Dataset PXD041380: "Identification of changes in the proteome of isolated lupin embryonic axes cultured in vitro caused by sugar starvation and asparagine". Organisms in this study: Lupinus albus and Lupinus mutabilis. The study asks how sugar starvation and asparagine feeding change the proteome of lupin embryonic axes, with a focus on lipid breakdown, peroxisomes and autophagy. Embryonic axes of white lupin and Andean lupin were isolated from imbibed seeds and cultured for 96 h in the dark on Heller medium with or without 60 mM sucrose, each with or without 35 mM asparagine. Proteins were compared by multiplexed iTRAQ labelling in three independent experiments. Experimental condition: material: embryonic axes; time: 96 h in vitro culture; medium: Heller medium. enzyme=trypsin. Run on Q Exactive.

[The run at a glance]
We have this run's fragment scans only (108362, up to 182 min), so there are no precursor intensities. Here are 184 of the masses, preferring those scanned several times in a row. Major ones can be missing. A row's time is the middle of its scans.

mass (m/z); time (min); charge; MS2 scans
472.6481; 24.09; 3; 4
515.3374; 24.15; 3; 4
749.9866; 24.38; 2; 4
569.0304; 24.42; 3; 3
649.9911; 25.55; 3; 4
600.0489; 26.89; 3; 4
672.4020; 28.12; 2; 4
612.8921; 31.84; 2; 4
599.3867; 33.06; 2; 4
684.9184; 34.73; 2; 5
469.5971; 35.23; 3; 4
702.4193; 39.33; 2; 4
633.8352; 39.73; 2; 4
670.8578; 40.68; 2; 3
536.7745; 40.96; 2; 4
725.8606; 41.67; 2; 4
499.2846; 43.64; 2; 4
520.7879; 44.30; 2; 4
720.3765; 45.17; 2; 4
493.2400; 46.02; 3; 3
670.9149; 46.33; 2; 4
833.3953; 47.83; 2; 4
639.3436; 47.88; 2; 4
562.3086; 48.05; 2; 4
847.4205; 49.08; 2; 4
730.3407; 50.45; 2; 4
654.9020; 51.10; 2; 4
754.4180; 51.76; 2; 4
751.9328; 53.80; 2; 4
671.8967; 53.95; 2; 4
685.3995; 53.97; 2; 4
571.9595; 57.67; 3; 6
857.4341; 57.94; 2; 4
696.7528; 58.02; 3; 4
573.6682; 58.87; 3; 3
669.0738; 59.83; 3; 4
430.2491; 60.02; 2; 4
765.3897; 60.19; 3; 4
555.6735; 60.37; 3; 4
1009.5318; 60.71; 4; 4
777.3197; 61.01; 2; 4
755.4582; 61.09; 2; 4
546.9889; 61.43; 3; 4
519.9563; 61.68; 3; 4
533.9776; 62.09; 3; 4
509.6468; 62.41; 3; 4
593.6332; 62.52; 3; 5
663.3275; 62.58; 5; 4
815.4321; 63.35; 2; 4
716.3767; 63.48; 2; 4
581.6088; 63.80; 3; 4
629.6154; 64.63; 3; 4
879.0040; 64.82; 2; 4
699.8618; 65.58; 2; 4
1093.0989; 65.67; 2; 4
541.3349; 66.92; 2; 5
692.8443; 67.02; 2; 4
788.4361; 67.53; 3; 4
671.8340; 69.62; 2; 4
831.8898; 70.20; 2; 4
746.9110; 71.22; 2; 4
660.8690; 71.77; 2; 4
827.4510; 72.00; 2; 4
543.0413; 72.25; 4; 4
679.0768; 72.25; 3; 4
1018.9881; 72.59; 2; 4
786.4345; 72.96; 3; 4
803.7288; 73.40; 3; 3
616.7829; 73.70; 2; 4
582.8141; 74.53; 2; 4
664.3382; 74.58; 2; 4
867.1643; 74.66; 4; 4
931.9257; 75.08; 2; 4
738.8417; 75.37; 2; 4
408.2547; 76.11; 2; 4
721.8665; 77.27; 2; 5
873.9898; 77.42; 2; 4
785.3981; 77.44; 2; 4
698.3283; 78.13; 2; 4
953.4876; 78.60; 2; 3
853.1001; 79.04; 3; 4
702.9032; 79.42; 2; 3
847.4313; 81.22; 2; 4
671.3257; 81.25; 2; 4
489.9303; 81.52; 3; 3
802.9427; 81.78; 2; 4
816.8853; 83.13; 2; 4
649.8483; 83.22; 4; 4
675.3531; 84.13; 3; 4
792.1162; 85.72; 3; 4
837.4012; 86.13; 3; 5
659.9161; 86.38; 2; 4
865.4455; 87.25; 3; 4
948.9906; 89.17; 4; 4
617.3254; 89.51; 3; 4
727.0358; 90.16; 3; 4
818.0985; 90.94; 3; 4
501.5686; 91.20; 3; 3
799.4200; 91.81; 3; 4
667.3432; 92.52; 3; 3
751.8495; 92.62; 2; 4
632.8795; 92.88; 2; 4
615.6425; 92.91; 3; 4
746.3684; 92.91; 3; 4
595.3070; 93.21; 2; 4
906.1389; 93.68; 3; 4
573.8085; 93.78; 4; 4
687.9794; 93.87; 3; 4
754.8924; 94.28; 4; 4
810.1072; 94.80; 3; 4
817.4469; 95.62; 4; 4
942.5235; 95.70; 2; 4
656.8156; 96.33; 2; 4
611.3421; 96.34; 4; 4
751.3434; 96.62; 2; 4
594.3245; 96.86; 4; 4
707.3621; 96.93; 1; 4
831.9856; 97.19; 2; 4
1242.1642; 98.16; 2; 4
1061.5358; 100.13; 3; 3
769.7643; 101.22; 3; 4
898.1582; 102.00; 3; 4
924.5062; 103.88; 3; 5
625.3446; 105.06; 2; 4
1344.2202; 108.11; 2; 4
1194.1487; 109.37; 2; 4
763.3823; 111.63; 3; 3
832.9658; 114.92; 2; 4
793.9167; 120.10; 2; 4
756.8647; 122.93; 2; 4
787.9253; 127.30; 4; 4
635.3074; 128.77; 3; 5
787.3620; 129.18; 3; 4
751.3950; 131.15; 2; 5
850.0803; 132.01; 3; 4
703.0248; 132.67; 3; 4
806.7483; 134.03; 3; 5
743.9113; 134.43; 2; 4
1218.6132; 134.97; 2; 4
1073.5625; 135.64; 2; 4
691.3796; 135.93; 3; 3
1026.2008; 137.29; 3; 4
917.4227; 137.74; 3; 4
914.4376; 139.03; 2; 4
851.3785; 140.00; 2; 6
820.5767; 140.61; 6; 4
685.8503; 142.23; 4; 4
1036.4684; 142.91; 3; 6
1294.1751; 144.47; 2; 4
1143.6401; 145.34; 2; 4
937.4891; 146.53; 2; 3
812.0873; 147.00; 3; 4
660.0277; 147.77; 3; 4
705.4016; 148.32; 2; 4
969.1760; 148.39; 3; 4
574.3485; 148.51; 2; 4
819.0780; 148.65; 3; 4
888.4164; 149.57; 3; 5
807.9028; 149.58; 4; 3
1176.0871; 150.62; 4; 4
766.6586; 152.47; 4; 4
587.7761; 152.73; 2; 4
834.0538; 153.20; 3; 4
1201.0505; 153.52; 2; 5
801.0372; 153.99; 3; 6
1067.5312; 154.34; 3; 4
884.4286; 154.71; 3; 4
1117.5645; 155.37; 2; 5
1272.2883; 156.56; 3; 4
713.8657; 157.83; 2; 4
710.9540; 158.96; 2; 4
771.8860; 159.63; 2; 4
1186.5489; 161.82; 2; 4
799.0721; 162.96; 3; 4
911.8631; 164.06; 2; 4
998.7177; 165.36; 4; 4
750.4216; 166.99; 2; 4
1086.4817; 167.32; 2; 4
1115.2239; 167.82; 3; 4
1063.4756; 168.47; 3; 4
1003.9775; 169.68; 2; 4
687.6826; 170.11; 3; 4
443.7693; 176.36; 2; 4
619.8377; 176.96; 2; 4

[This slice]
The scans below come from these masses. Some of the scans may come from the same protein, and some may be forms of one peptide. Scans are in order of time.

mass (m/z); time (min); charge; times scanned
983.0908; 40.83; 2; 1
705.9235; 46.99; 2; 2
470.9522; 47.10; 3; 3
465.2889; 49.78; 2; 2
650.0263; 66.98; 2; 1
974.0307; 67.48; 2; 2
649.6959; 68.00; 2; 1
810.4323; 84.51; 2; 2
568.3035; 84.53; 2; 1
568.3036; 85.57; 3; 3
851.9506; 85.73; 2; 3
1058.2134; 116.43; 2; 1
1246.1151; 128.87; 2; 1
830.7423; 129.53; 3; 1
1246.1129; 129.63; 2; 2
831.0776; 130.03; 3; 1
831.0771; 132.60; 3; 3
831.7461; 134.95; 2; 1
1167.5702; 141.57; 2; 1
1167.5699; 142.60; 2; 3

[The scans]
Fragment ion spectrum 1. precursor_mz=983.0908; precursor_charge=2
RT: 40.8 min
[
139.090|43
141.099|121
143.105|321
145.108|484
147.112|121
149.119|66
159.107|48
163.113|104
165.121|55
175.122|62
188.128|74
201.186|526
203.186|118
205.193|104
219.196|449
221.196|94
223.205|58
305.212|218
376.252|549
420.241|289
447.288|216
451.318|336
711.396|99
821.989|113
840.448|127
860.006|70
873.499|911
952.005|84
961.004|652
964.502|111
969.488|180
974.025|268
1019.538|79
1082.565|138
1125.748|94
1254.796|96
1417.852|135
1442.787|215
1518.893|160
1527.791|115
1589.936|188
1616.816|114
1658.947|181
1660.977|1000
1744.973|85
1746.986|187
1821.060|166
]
First choice: not identified

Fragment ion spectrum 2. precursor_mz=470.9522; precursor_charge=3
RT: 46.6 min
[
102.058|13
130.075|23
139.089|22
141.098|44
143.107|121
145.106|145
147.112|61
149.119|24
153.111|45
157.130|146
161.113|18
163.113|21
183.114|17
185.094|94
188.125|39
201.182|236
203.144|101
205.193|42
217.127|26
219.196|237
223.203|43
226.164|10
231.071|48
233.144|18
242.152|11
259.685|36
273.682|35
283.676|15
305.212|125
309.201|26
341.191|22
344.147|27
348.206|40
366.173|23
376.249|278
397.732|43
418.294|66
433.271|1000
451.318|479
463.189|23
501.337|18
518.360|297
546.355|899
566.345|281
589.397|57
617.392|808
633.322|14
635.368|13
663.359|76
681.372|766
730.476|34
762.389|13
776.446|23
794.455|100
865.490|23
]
First choice: [iTRAQ8plex]-AGIALN[Deamidated]DK[iTRAQ8plex] (confidence 0.99)
Explained peaks: y1²⁺ 226.164 | y2²⁺ 283.676 | intact tag 305.212 | y3²⁺ 341.191 | LN[Deamidated]D internal 344.147 | b1 376.249 | y4²⁺ 397.732 | b2 433.271 | y1 451.318 | a3 518.360 | b3 546.355 | y2 566.345 | a4 589.397 | b4 617.392 | y3-H2O 663.359 | y3 681.372 | b5 730.476 | y4-H2O 776.446 | y4 794.455 | y5 865.490

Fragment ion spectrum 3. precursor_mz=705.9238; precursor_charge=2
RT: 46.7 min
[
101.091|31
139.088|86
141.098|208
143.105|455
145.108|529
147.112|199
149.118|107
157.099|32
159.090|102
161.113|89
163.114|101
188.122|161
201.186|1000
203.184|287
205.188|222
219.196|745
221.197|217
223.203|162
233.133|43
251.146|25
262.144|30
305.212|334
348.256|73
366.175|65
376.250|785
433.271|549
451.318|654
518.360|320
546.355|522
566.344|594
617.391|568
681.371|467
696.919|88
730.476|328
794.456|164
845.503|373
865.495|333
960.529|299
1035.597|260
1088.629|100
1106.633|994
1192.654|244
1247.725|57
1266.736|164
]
The same neutral mass as scan 2, at another charge and at about the same time. Recurring here: that scan's b3, b4, b5, y1, y2, y3, y4 and y5.
First choice: [iTRAQ8plex]-AGIALN[Deamidated]DK[iTRAQ8plex] (confidence 0.99)
Explained peaks: intact tag 305.212 | a1 348.256 | b1 376.250 | b2 433.271 | y1 451.318 | a3 518.360 | b3 546.355 | y2 566.344 | b4 617.391 | y3 681.371 | precursor-H2O²⁺ 696.919 | b5 730.476 | y4 794.456 | b6 845.503 | y5 865.495 | b7 960.529 | y7 1035.597

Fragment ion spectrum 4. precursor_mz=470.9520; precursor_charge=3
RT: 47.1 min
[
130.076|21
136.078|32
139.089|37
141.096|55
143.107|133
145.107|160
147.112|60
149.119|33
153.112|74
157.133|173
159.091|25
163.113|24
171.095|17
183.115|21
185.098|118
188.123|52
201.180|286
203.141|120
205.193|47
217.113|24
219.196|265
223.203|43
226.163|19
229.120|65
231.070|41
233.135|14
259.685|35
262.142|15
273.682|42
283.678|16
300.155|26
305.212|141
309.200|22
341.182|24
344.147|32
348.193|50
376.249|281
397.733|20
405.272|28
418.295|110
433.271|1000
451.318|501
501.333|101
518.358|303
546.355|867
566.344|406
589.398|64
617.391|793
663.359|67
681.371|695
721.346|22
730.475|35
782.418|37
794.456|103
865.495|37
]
The same precursor as scan 2. The peaks in common include scan 2's y1, y1²⁺, y2, y2²⁺, y3, y4, y4²⁺ and y5.
First choice: [iTRAQ8plex]-AGIALN[Deamidated]DK[iTRAQ8plex] (confidence 0.99)
Explained peaks: y1²⁺ 226.163 | LN[Deamidated] internal 229.120 | y2²⁺ 283.678 | ALN[Deamidated] internal 300.155 | intact tag 305.212 | LN[Deamidated]D internal 344.147 | b1 376.249 | y4²⁺ 397.733 | a2 405.272 | b2 433.271 | y1 451.318 | a3 518.358 | b3 546.355 | y2 566.344 | a4 589.398 | b4 617.391 | y3-H2O 663.359 | y3 681.371 | b5 730.475 | y4 794.456 | y5 865.495

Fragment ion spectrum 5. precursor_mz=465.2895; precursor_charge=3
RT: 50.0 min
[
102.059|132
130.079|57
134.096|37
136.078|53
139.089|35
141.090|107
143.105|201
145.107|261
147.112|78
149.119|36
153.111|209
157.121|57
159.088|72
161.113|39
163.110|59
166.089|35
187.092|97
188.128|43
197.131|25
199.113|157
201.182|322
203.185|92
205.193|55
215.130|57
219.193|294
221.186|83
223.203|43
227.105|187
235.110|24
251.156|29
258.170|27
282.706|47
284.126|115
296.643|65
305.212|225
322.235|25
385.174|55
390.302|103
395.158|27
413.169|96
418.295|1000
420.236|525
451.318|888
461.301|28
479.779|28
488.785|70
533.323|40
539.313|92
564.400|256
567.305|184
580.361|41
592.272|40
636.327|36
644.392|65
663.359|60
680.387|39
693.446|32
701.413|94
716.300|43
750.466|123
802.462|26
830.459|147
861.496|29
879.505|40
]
First choice: [iTRAQ8plex]-LPEGELK[iTRAQ8plex] (confidence 0.50) / [iTRAQ8plex]-LPEGEIK[iTRAQ8plex] (confidence 0.50)
These differ only by I and L, which have the same mass.
Explained peaks for the leading candidate: y2²⁺ 282.706 | PEG internal 284.126 | intact tag 305.212 | a1 390.302 | PEGE internal 413.169 | b1 418.295 | y1 451.318 | y6-H2O²⁺ 479.779 | y6²⁺ 488.785 | y2 564.400 | b3 644.392 | y3 693.446 | b4 701.413 | y4 750.466 | a5 802.462 | b5 830.459 | y5-H2O 861.496 | y5 879.505

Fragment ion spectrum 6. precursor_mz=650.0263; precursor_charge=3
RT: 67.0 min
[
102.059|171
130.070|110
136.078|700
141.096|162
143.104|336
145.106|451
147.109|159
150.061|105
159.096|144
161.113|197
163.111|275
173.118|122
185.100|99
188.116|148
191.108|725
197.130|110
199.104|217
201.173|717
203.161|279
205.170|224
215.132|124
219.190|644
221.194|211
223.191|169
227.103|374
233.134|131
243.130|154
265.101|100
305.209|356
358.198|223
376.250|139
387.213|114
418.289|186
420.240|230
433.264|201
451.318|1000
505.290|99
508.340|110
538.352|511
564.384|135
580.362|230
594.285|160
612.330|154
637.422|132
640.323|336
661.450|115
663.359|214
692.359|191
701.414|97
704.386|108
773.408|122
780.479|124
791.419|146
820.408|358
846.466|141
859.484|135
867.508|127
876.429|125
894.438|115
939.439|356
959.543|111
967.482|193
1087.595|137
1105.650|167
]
First choice: [iTRAQ8plex]-SGNEQFLTEVSK[iTRAQ8plex] selected as M+1 (confidence 0.99)
Explained peaks: y1 451.318 | y2 538.352 | y3 637.422 | b4 692.359 | b5 820.408 | y5 867.508 | b6 967.482

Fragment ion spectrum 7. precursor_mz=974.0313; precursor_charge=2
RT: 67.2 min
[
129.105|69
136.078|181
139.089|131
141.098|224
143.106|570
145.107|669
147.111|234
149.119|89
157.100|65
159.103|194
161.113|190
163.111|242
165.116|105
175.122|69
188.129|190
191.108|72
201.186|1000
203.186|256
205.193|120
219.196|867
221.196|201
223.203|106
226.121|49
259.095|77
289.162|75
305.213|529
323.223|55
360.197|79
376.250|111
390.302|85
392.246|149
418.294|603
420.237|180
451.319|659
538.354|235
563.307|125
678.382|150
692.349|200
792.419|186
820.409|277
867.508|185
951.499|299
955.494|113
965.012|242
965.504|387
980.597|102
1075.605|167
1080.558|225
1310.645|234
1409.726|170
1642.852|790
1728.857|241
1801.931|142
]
First choice: [iTRAQ8plex]-SGNEQFLTEVSK[iTRAQ8plex] (confidence 0.99)
Explained peaks: intact tag 305.213 | b1 392.246 | y1 451.319 | y2 538.354 | b3 563.307 | b4 692.349 | a5 792.419 | b5 820.409 | y5 867.508 | precursor-H2O²⁺ 965.012 | precursor-NH3²⁺ 965.504 | y6 980.597 | b7 1080.558 | b9 1310.645 | b10 1409.726

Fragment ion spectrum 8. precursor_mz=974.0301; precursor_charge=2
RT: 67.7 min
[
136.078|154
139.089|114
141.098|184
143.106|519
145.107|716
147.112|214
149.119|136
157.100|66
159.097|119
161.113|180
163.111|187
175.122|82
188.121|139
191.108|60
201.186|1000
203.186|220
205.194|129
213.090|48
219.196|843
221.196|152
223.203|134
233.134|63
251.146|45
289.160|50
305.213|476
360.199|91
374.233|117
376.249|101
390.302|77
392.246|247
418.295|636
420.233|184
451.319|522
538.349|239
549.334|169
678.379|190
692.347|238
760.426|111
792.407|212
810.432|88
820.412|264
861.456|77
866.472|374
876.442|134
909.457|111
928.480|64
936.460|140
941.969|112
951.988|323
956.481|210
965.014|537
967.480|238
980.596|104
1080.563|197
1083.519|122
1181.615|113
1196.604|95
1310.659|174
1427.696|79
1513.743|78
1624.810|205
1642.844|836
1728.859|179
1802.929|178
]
Same precursor as scan 7. Recurring here: scan 7's b1, b4, b5, b7, b9, y1, y2 and y6.
First choice: [iTRAQ8plex]-SGNEQFLTEVSK[iTRAQ8plex] (confidence 0.90)
Explained peaks: intact tag 305.213 | b1 392.246 | y1 451.319 | y2 538.349 | b4 692.347 | b5 820.412 | b6 967.480 | y6 980.596 | b7 1080.563 | b8 1181.615 | b9 1310.659

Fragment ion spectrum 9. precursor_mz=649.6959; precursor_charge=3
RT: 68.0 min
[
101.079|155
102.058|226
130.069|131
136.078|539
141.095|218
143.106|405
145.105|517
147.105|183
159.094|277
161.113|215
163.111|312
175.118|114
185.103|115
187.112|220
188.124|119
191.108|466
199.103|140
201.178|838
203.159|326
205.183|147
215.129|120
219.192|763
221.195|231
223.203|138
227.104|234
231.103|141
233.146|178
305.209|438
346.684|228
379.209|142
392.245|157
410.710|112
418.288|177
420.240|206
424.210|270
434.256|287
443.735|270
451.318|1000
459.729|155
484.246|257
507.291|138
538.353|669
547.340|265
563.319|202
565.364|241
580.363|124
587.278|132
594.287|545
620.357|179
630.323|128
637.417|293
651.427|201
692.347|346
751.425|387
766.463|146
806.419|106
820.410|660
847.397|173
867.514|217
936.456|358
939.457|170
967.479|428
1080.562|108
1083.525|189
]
Same neutral mass as scan 7, in a different charge state. Recurring here: scan 7's b1, b3, b4, b5, b7, y1, y2 and y5.
First choice: [iTRAQ8plex]-SGNEQFLTEVSK[iTRAQ8plex] (confidence 0.99)
Explained peaks: b1 392.245 | y5²⁺ 434.256 | y1 451.318 | y2 538.353 | b3 563.319 | y3 637.417 | b4 692.347 | y4 766.463 | b5 820.410 | y5 867.514 | b6 967.479 | b7 1080.562

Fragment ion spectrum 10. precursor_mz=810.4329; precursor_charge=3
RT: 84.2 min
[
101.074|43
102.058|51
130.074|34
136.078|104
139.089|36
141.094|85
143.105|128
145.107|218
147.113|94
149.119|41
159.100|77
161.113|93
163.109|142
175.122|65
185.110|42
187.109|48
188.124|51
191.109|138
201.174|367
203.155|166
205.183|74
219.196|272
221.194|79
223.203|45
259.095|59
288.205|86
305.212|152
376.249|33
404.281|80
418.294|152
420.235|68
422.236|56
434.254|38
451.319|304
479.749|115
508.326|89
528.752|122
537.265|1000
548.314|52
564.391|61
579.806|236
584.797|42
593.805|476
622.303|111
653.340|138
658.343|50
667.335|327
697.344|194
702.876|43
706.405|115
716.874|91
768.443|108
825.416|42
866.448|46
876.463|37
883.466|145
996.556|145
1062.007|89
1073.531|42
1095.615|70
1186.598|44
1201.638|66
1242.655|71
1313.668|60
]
First choice: [iTRAQ8plex]-SSLNHDDIFVLDTESK[iTRAQ8plex] selected as M+1 (confidence 0.99)
Explained peaks: intact tag 305.212 | b5²⁺ 422.236 | y1 451.319 | b6²⁺ 479.749 | b7-NH3²⁺ 528.752 | b7²⁺ 537.265 | y7²⁺ 548.314 | b8-H2O²⁺ 584.797 | b8²⁺ 593.805 | b9²⁺ 667.335 | b4 706.405 | b10²⁺ 716.874 | y4 768.443 | y5-NH3 866.448 | y5 883.466 | y6 996.556 | y7 1095.615 | b8 1186.598

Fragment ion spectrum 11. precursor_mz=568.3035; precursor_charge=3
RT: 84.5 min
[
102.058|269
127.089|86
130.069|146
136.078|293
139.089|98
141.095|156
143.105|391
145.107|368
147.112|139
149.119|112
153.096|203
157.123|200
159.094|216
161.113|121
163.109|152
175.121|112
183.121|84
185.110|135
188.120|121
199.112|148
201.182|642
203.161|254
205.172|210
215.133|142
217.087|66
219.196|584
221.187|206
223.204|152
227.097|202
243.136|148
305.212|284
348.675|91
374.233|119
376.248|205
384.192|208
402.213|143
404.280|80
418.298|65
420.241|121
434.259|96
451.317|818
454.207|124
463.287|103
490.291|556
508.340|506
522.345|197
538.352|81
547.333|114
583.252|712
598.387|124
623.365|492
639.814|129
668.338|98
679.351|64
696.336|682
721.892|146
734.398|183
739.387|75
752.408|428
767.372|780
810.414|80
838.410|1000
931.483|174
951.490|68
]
First choice: [iTRAQ8plex]-C[Methylthio]EIAAIEDGK[iTRAQ8plex] (confidence 0.99)
Explained peaks: intact tag 305.212 | y1 451.317 | b1 454.207 | y2 508.340 | b2 583.252 | y3 623.365 | a3 668.338 | b3 696.336 | y4-H2O 734.398 | y4 752.408 | b4 767.372 | a5 810.414 | b5 838.410 | b6 951.490

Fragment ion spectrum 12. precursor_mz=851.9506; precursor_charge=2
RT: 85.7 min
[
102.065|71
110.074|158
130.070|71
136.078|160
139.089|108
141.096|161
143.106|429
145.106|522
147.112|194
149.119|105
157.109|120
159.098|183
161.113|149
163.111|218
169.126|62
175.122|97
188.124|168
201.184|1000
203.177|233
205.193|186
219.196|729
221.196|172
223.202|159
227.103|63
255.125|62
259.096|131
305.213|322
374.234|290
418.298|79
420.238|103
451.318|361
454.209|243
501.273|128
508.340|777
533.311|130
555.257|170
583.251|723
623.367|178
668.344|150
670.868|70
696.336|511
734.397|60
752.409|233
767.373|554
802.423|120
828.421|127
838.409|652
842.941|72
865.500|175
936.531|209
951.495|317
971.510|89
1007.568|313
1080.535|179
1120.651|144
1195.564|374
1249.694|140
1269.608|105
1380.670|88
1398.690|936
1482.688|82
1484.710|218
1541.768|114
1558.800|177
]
The same neutral mass as scan 11, at another charge. The peaks in common include scan 11's b3, b4, b5, b6, y1, y2, y3 and y4.
First choice: [iTRAQ8plex]-C[Methylthio]EIAAIEDGK[iTRAQ8plex] (confidence 0.99)
Explained peaks: intact tag 305.213 | y1 451.318 | b1 454.209 | y2 508.340 | a2 555.257 | b2 583.251 | y3 623.367 | a3 668.344 | b3 696.336 | y4-H2O 734.397 | y4 752.409 | b4 767.373 | b5 838.409 | precursor-H2O²⁺ 842.941 | y5 865.500 | y6 936.531 | b6 951.495 | y7 1007.568 | b7 1080.535 | y8 1120.651 | b8 1195.564 | y9 1249.694

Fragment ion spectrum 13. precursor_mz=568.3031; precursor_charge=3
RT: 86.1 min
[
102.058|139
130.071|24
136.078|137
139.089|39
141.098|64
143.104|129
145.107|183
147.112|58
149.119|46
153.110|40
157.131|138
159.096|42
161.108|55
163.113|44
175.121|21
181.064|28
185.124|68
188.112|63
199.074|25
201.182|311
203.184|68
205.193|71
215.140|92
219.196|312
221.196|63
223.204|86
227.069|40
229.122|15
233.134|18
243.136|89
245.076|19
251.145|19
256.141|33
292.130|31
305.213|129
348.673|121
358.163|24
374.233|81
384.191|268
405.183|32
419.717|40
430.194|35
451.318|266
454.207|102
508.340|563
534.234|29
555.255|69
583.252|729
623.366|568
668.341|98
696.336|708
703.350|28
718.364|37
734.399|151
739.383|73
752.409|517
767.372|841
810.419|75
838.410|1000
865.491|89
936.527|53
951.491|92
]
Same neutral mass as scan 12, at another charge and at about the same time. Recurring here: scan 12's b5, b6, y1, y2, y3, y4, y5 and y6.
First choice: [iTRAQ8plex]-C[Methylthio]EIAAIEDGK[iTRAQ8plex] (confidence 0.99)
Explained peaks: EI-CO internal 215.140 | EI internal 243.136 | ED internal 245.076 | intact tag 305.213 | IED internal 358.163 | y1 451.318 | b1 454.207 | y2 508.340 | a2 555.255 | b2 583.252 | y3 623.366 | a3 668.341 | b3 696.336 | y4-H2O 734.399 | y4 752.409 | b4 767.372 | a5 810.419 | b5 838.410 | y5 865.491 | y6 936.527 | b6 951.491

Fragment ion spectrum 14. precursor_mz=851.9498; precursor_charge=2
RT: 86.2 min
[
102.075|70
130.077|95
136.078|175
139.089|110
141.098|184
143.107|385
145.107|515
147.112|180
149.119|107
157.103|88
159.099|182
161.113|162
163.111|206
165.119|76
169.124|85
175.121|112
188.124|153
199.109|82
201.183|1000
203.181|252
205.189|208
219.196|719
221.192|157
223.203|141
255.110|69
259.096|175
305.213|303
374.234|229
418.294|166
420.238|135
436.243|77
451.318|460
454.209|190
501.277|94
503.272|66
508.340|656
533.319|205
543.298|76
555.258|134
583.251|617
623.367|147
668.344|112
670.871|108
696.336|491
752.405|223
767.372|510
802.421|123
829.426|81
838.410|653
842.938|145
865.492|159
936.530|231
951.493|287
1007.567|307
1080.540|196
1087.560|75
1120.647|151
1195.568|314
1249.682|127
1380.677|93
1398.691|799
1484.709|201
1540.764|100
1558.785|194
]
Same precursor as scan 12. Recurring here: scan 12's y2, y3, y4, y5, y6, y7, y8 and y9.
First choice: [iTRAQ8plex]-C[Methylthio]EIAAIEDGK[iTRAQ8plex] (confidence 0.99)
Explained peaks: intact tag 305.213 | y1 451.318 | b1 454.209 | y2 508.340 | a2 555.258 | b2 583.251 | y3 623.367 | a3 668.344 | b3 696.336 | y4 752.405 | b4 767.372 | b5 838.410 | precursor-H2O²⁺ 842.938 | y5 865.492 | y6 936.530 | b6 951.493 | y7 1007.567 | b7 1080.540 | y8 1120.647 | b8 1195.568 | y9 1249.682

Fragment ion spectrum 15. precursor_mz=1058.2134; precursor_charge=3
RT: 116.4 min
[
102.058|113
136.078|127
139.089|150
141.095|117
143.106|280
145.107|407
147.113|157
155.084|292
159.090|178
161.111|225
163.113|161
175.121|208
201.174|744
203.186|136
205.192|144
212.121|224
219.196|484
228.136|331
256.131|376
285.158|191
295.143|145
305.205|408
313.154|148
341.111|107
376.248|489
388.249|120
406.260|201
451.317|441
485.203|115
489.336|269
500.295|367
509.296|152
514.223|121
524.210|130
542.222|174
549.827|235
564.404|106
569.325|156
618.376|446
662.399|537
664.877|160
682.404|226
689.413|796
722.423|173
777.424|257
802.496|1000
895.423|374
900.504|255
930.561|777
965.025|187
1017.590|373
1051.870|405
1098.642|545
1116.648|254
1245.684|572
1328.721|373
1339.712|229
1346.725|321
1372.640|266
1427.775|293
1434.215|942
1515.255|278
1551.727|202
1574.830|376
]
First choice: [iTRAQ8plex]-TYIAEK[iTRAQ8plex]EIQDETYSDDGVALFR selected as M+1 (confidence 0.90)
Explained peaks: Y immonium 136.078 | y1 175.121 | b1 406.260 | b2 569.325 | y6 662.399 | b3 682.404 | b7²⁺ 722.423 | y7 777.424 | b10²⁺ 900.504 | b11²⁺ 965.025 | precursor-H2O³⁺ 1051.870 | y12 1372.640

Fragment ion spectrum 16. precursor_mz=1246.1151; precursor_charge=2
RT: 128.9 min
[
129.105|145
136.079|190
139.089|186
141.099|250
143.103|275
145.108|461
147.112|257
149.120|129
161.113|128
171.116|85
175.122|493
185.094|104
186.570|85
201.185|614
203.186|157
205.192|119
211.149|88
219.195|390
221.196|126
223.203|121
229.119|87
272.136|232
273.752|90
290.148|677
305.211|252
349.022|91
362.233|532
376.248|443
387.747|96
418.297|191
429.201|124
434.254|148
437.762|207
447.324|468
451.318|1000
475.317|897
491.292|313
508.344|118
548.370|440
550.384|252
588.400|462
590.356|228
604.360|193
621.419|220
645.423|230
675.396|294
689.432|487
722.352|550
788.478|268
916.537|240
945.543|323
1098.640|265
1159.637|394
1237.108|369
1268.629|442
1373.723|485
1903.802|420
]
First choice: [iTRAQ8plex]-GILGYTEDDVVSTDFIGDN[Deamidated]R (confidence 0.90)
Explained peaks: Y immonium 136.079 | y1 175.122 | y2-H2O 272.136 | y2 290.148 | intact tag 305.211 | b1 362.233 | a2 447.324 | b2 475.317 | b3 588.400 | b4 645.423 | y6 722.352 | precursor-H2O²⁺ 1237.108 | b9 1268.629 | y17 1903.802

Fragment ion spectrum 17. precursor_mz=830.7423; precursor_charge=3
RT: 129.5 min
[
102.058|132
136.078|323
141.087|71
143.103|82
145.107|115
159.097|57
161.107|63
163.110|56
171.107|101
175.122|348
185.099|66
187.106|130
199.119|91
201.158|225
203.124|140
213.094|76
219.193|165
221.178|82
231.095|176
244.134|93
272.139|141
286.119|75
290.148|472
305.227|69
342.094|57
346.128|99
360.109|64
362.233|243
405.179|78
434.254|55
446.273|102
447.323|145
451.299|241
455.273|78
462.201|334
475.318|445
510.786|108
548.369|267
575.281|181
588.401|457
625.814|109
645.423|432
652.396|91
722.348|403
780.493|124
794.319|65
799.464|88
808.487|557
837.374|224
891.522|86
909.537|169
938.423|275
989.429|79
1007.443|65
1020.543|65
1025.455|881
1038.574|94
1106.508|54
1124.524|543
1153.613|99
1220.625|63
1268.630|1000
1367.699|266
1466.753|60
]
Compared with scan 16, the neutral mass is about 1.01 Da lighter. The peaks in common include scan 16's b1, b2, b3, b4 and b9.
First choice: [iTRAQ8plex]-GILGYTEDDVVSTDFIGDNR (confidence 0.90)
Explained peaks: VS internal 187.106 | TE internal 231.095 | b1 362.233 | a2 447.323 | b2 475.318 | b3 588.401 | b4 645.423 | a5 780.493 | b5 808.487 | b6-H2O 891.522 | b6 909.537 | y9-NH3 1007.443 | b7 1038.574 | y10-NH3 1106.508 | b8 1153.613 | b9 1268.630 | b10 1367.699

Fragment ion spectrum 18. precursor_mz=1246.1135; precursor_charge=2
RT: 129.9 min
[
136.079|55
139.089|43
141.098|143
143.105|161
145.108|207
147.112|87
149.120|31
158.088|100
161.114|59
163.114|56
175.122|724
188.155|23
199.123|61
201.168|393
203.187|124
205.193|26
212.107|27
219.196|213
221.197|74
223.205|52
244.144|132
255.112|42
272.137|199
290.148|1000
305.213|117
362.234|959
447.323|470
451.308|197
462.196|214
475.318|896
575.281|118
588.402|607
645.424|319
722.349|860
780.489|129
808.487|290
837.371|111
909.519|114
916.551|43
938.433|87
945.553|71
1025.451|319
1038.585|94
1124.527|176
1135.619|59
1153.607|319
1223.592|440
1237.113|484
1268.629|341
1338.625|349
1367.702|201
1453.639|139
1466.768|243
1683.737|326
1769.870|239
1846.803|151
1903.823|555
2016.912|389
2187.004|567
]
The same precursor as scan 16. Shared peaks include that scan's b2, b3, b4, b9, y1, y2, y6 and y17.
First choice: [iTRAQ8plex]-GILGYTEDDVVSTDFIGDN[Deamidated]R (confidence 0.99)
Explained peaks: Y immonium 136.079 | y1 175.122 | y2-H2O 272.137 | y2 290.148 | intact tag 305.213 | b1 362.234 | a2 447.323 | y4 462.196 | b2 475.318 | y5 575.281 | b3 588.402 | b4 645.424 | y6 722.349 | a5 780.489 | b5 808.487 | y7 837.371 | y8 938.433 | y9 1025.451 | b7 1038.585 | y10 1124.527 | b8 1153.607 | y11 1223.592 | precursor-H2O²⁺ 1237.113 | b9 1268.629 | y12 1338.625 | b10 1367.702 | y13 1453.639 | b11 1466.768 | y15 1683.737 | b14 1769.870 | y16 1846.803 | y17 1903.823 | y18 2016.912

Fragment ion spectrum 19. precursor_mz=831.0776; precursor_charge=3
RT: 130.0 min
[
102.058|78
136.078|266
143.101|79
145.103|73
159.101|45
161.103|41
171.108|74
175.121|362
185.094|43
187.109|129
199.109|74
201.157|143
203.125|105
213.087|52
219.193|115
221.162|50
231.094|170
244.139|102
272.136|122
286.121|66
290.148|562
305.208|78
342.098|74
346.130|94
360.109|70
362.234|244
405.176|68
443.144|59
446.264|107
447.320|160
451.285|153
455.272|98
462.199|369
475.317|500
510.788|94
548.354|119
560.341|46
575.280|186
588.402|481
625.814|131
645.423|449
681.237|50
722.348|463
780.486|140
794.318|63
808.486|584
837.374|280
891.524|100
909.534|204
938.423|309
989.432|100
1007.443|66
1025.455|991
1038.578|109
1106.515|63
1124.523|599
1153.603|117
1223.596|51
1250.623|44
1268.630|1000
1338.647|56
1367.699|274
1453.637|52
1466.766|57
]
Same neutral mass as scan 18, in a different charge state and at about the same time. Recurring here: that scan's y5, y6, y7, y8, y9, y10, y11 and y13.
First choice: [iTRAQ8plex]-GILGYTEDDVVSTDFIGDN[Deamidated]R (confidence 0.99)
Explained peaks: Y immonium 136.078 | y1 175.121 | VS internal 187.109 | y2-H2O 272.136 | y2 290.148 | b1 362.234 | y3 405.176 | a2 447.320 | y4 462.199 | b2 475.317 | y5 575.280 | b3 588.402 | b4 645.423 | y6 722.348 | b5 808.486 | y7 837.374 | b6-H2O 891.524 | b6 909.534 | y8 938.423 | y9-H2O 1007.443 | y9 1025.455 | b7 1038.578 | y10-H2O 1106.515 | y10 1124.523 | b8 1153.603 | y11 1223.596 | b9-H2O 1250.623 | b9 1268.630 | b10 1367.699 | y13 1453.637 | b11 1466.766

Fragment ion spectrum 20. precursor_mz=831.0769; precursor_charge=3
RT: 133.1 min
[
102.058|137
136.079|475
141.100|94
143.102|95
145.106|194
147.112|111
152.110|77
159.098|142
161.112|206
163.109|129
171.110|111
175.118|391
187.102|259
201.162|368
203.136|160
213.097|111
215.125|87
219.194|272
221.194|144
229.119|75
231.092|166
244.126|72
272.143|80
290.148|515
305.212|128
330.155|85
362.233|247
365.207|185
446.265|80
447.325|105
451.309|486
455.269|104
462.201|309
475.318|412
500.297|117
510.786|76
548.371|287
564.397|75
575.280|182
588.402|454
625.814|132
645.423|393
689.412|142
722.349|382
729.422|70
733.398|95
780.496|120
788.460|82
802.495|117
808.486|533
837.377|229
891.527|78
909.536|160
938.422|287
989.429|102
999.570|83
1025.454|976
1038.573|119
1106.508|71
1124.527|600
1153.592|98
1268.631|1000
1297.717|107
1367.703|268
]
Same precursor as scan 19, but 3 min later. Recurring here: that scan's y2, y4, y5, y6, y7, y8, y9 and y10.
First choice: [iTRAQ8plex]-GILGYTEDDVVSTDFIGDN[Deamidated]R (confidence 0.99)
Explained peaks: y1 175.118 | y2 290.148 | intact tag 305.212 | b1 362.233 | a2 447.325 | y4 462.201 | b2 475.318 | y5 575.280 | b3 588.402 | b4 645.423 | y6 722.349 | a5 780.496 | b5 808.486 | y7 837.377 | b6-H2O 891.527 | b6 909.536 | y8 938.422 | y9 1025.454 | b7 1038.573 | y10-H2O 1106.508 | y10 1124.527 | b8 1153.592 | b9 1268.631 | b10 1367.703

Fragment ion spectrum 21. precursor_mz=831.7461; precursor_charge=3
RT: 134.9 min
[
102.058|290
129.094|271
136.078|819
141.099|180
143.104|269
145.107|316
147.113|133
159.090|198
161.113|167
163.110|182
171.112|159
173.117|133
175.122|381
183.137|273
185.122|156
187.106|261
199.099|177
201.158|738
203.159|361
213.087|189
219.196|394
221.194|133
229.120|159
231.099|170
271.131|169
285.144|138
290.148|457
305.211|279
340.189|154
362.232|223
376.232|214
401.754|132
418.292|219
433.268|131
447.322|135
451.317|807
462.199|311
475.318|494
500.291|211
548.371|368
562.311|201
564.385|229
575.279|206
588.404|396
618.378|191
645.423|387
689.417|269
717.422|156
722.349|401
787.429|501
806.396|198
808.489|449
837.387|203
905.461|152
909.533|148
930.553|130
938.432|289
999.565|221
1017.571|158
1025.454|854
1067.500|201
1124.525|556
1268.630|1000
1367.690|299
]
First choice: [iTRAQ8plex]-GILGYTEDDVVSTDFIGDN[Deamidated]R selected as M+2 (confidence 0.85)
Explained peaks: Y immonium 136.078 | LG internal 171.112 | y1 175.122 | VS internal 187.106 | TE-H2O internal 213.087 | TE internal 231.099 | y2 290.148 | intact tag 305.211 | b1 362.232 | a2 447.322 | y4 462.199 | b2 475.318 | y5 575.279 | b3 588.404 | b4 645.423 | y6 722.349 | b5 808.489 | y7 837.387 | b6 909.533 | y8 938.432 | y9 1025.454 | y10 1124.525 | b9 1268.630 | b10 1367.690

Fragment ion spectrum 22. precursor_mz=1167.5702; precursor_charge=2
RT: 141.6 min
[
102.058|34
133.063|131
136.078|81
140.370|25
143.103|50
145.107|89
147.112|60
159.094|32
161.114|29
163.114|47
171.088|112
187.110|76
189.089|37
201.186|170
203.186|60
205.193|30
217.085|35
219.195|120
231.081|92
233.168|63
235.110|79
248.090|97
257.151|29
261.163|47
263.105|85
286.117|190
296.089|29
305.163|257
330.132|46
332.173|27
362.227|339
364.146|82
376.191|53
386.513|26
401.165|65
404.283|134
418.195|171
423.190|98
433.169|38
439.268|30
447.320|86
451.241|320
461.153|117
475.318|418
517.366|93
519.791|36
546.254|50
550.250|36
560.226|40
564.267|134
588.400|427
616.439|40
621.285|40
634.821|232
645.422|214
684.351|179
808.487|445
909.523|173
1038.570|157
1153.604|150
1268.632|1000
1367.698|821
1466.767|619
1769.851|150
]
Compared with scan 17, the neutral mass is about 156.08 Da lighter. The peaks in common include that scan's b3, b4, b5, b6, b7, b8, b9 and b10.
First choice: [iTRAQ8plex]-GILGYTEDDVVSTDFIGDN (confidence 0.99)
Explained peaks: y1 133.063 | Y immonium 136.078 | y2 248.090 | DF internal 263.105 | DDV internal 330.132 | b1 362.227 | y4-NH3 401.165 | y4 418.195 | a2 447.320 | TEDD internal 461.153 | b2 475.318 | b3 588.400 | b4 645.422 | b5 808.487 | b6 909.523 | b7 1038.570 | b8 1153.604 | b9 1268.632 | b10 1367.698 | b11 1466.767 | b14 1769.851

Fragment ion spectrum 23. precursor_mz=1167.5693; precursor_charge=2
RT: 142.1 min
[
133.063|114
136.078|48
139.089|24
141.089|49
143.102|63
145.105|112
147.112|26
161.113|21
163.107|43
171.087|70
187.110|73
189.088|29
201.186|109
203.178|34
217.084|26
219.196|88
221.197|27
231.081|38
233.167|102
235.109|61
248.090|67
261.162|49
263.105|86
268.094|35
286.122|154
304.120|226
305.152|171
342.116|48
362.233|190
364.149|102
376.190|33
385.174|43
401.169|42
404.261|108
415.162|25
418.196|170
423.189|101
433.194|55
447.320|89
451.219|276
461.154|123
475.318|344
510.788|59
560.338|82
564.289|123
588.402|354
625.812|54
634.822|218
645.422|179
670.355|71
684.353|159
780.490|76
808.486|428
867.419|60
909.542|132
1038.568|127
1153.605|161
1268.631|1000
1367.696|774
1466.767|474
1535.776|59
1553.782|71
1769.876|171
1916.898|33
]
The same precursor as scan 22. Recurring here: that scan's b8, b9, b10, b11, b14, y1, y2 and y4.
First choice: [iTRAQ8plex]-GILGYTEDDVVSTDFIGDN (confidence 0.99)
Explained peaks: y1 133.063 | Y immonium 136.078 | ST internal 189.088 | TD internal 217.084 | FI-CO internal 233.167 | y2 248.090 | FI internal 261.162 | b1 362.233 | TDF internal 364.149 | y4-NH3 401.169 | y4 418.196 | a2 447.320 | TEDD internal 461.154 | b2 475.318 | b3 588.402 | b4 645.422 | a5 780.490 | b5 808.486 | b6 909.542 | b7 1038.568 | b8 1153.605 | b9 1268.631 | b10 1367.696 | b11 1466.767 | b12-H2O 1535.776 | b12 1553.782 | b14 1769.876

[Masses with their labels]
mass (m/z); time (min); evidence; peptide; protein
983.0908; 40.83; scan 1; not assigned; -
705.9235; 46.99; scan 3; [iTRAQ8plex]-AGIALN[Deamidated]DK[iTRAQ8plex]; Glyceraldehyde-3-phosphate dehydrogenase (A0A6A4Q4Q5)
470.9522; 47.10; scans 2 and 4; [iTRAQ8plex]-AGIALN[Deamidated]DK[iTRAQ8plex]; Glyceraldehyde-3-phosphate dehydrogenase (A0A6A4Q4Q5)
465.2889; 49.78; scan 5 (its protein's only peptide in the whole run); [iTRAQ8plex]-LPEGELK[iTRAQ8plex] (I or L uncertain); Putative shikimate O-hydroxycinnamoyltransferase (A0A6A4PEL0) (rests on one peptide)
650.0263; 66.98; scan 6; [iTRAQ8plex]-SGNEQFLTEVSK[iTRAQ8plex] selected as M+1; Dolichyl-diphosphooligosaccharide--protein glycosyltransferase 48 kDa subunit (A0AAV1Y5F5)
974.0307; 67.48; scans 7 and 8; [iTRAQ8plex]-SGNEQFLTEVSK[iTRAQ8plex]; Dolichyl-diphosphooligosaccharide--protein glycosyltransferase 48 kDa subunit (A0AAV1Y5F5)
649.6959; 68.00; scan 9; [iTRAQ8plex]-SGNEQFLTEVSK[iTRAQ8plex]; Dolichyl-diphosphooligosaccharide--protein glycosyltransferase 48 kDa subunit (A0AAV1Y5F5)
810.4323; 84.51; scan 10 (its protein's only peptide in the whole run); [iTRAQ8plex]-SSLNHDDIFVLDTESK[iTRAQ8plex] selected as M+1; Putative villin headpiece, villin/Gelsolin, ADF-H/Gelsolin-like domain-containing protein (A0A6A4NUB9) (rests on one peptide)
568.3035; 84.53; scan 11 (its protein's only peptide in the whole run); [iTRAQ8plex]-C[Methylthio]EIAAIEDGK[iTRAQ8plex]; Putative villin headpiece, villin/Gelsolin, ADF-H/Gelsolin-like domain-containing protein (A0A6A4NUB9) (rests on one peptide)
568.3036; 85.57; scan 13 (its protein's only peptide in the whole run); [iTRAQ8plex]-C[Methylthio]EIAAIEDGK[iTRAQ8plex]; Putative villin headpiece, villin/Gelsolin, ADF-H/Gelsolin-like domain-containing protein (A0A6A4NUB9) (rests on one peptide)
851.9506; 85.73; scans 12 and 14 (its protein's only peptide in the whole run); [iTRAQ8plex]-C[Methylthio]EIAAIEDGK[iTRAQ8plex]; Putative villin headpiece, villin/Gelsolin, ADF-H/Gelsolin-like domain-containing protein (A0A6A4NUB9) (rests on one peptide)
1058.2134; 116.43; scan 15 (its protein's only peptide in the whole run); [iTRAQ8plex]-TYIAEK[iTRAQ8plex]EIQDETYSDDGVALFR selected as M+1; Putative villin headpiece, villin/Gelsolin, ADF-H/Gelsolin-like domain-containing protein (A0A6A4NUB9) (rests on one peptide)
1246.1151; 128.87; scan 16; [iTRAQ8plex]-GILGYTEDDVVSTDFIGDN[Deamidated]R; Glyceraldehyde-3-phosphate dehydrogenase (A0A6A4Q4Q5)
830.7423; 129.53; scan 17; [iTRAQ8plex]-GILGYTEDDVVSTDFIGDNR; Glyceraldehyde-3-phosphate dehydrogenase (A0A6A4Q4Q5)
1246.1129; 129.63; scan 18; [iTRAQ8plex]-GILGYTEDDVVSTDFIGDN[Deamidated]R; Glyceraldehyde-3-phosphate dehydrogenase (A0A6A4Q4Q5)
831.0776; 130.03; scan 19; [iTRAQ8plex]-GILGYTEDDVVSTDFIGDN[Deamidated]R; Glyceraldehyde-3-phosphate dehydrogenase (A0A6A4Q4Q5)
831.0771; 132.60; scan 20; [iTRAQ8plex]-GILGYTEDDVVSTDFIGDN[Deamidated]R; Glyceraldehyde-3-phosphate dehydrogenase (A0A6A4Q4Q5)
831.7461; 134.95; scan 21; [iTRAQ8plex]-GILGYTEDDVVSTDFIGDN[Deamidated]R selected as M+2; Glyceraldehyde-3-phosphate dehydrogenase (A0A6A4Q4Q5)
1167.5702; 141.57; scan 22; [iTRAQ8plex]-GILGYTEDDVVSTDFIGDN; Glyceraldehyde-3-phosphate dehydrogenase (A0A6A4Q4Q5)
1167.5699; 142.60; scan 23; [iTRAQ8plex]-GILGYTEDDVVSTDFIGDN; Glyceraldehyde-3-phosphate dehydrogenase (A0A6A4Q4Q5)

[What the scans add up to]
- Scans 2, 3, 4, 16, 17, 18, 19, 20, 21, 22 and 23: 3 peptides of Glyceraldehyde-3-phosphate dehydrogenase (Lalb_Chr08g0236991, A0A6A4Q4Q5, Lupinus albus). These scans cover residues 274-293 and 301-308 of its 337 residues.
- Scans 10, 11, 12, 13, 14 and 15: 3 peptides of Putative villin headpiece, villin/Gelsolin, ADF-H/Gelsolin-like domain-containing protein (Lalb_Chr18g0052501, A0A6A4NUB9, Lupinus albus). These scans cover residues 160-175, 208-217 and 502-523 of its 962 residues.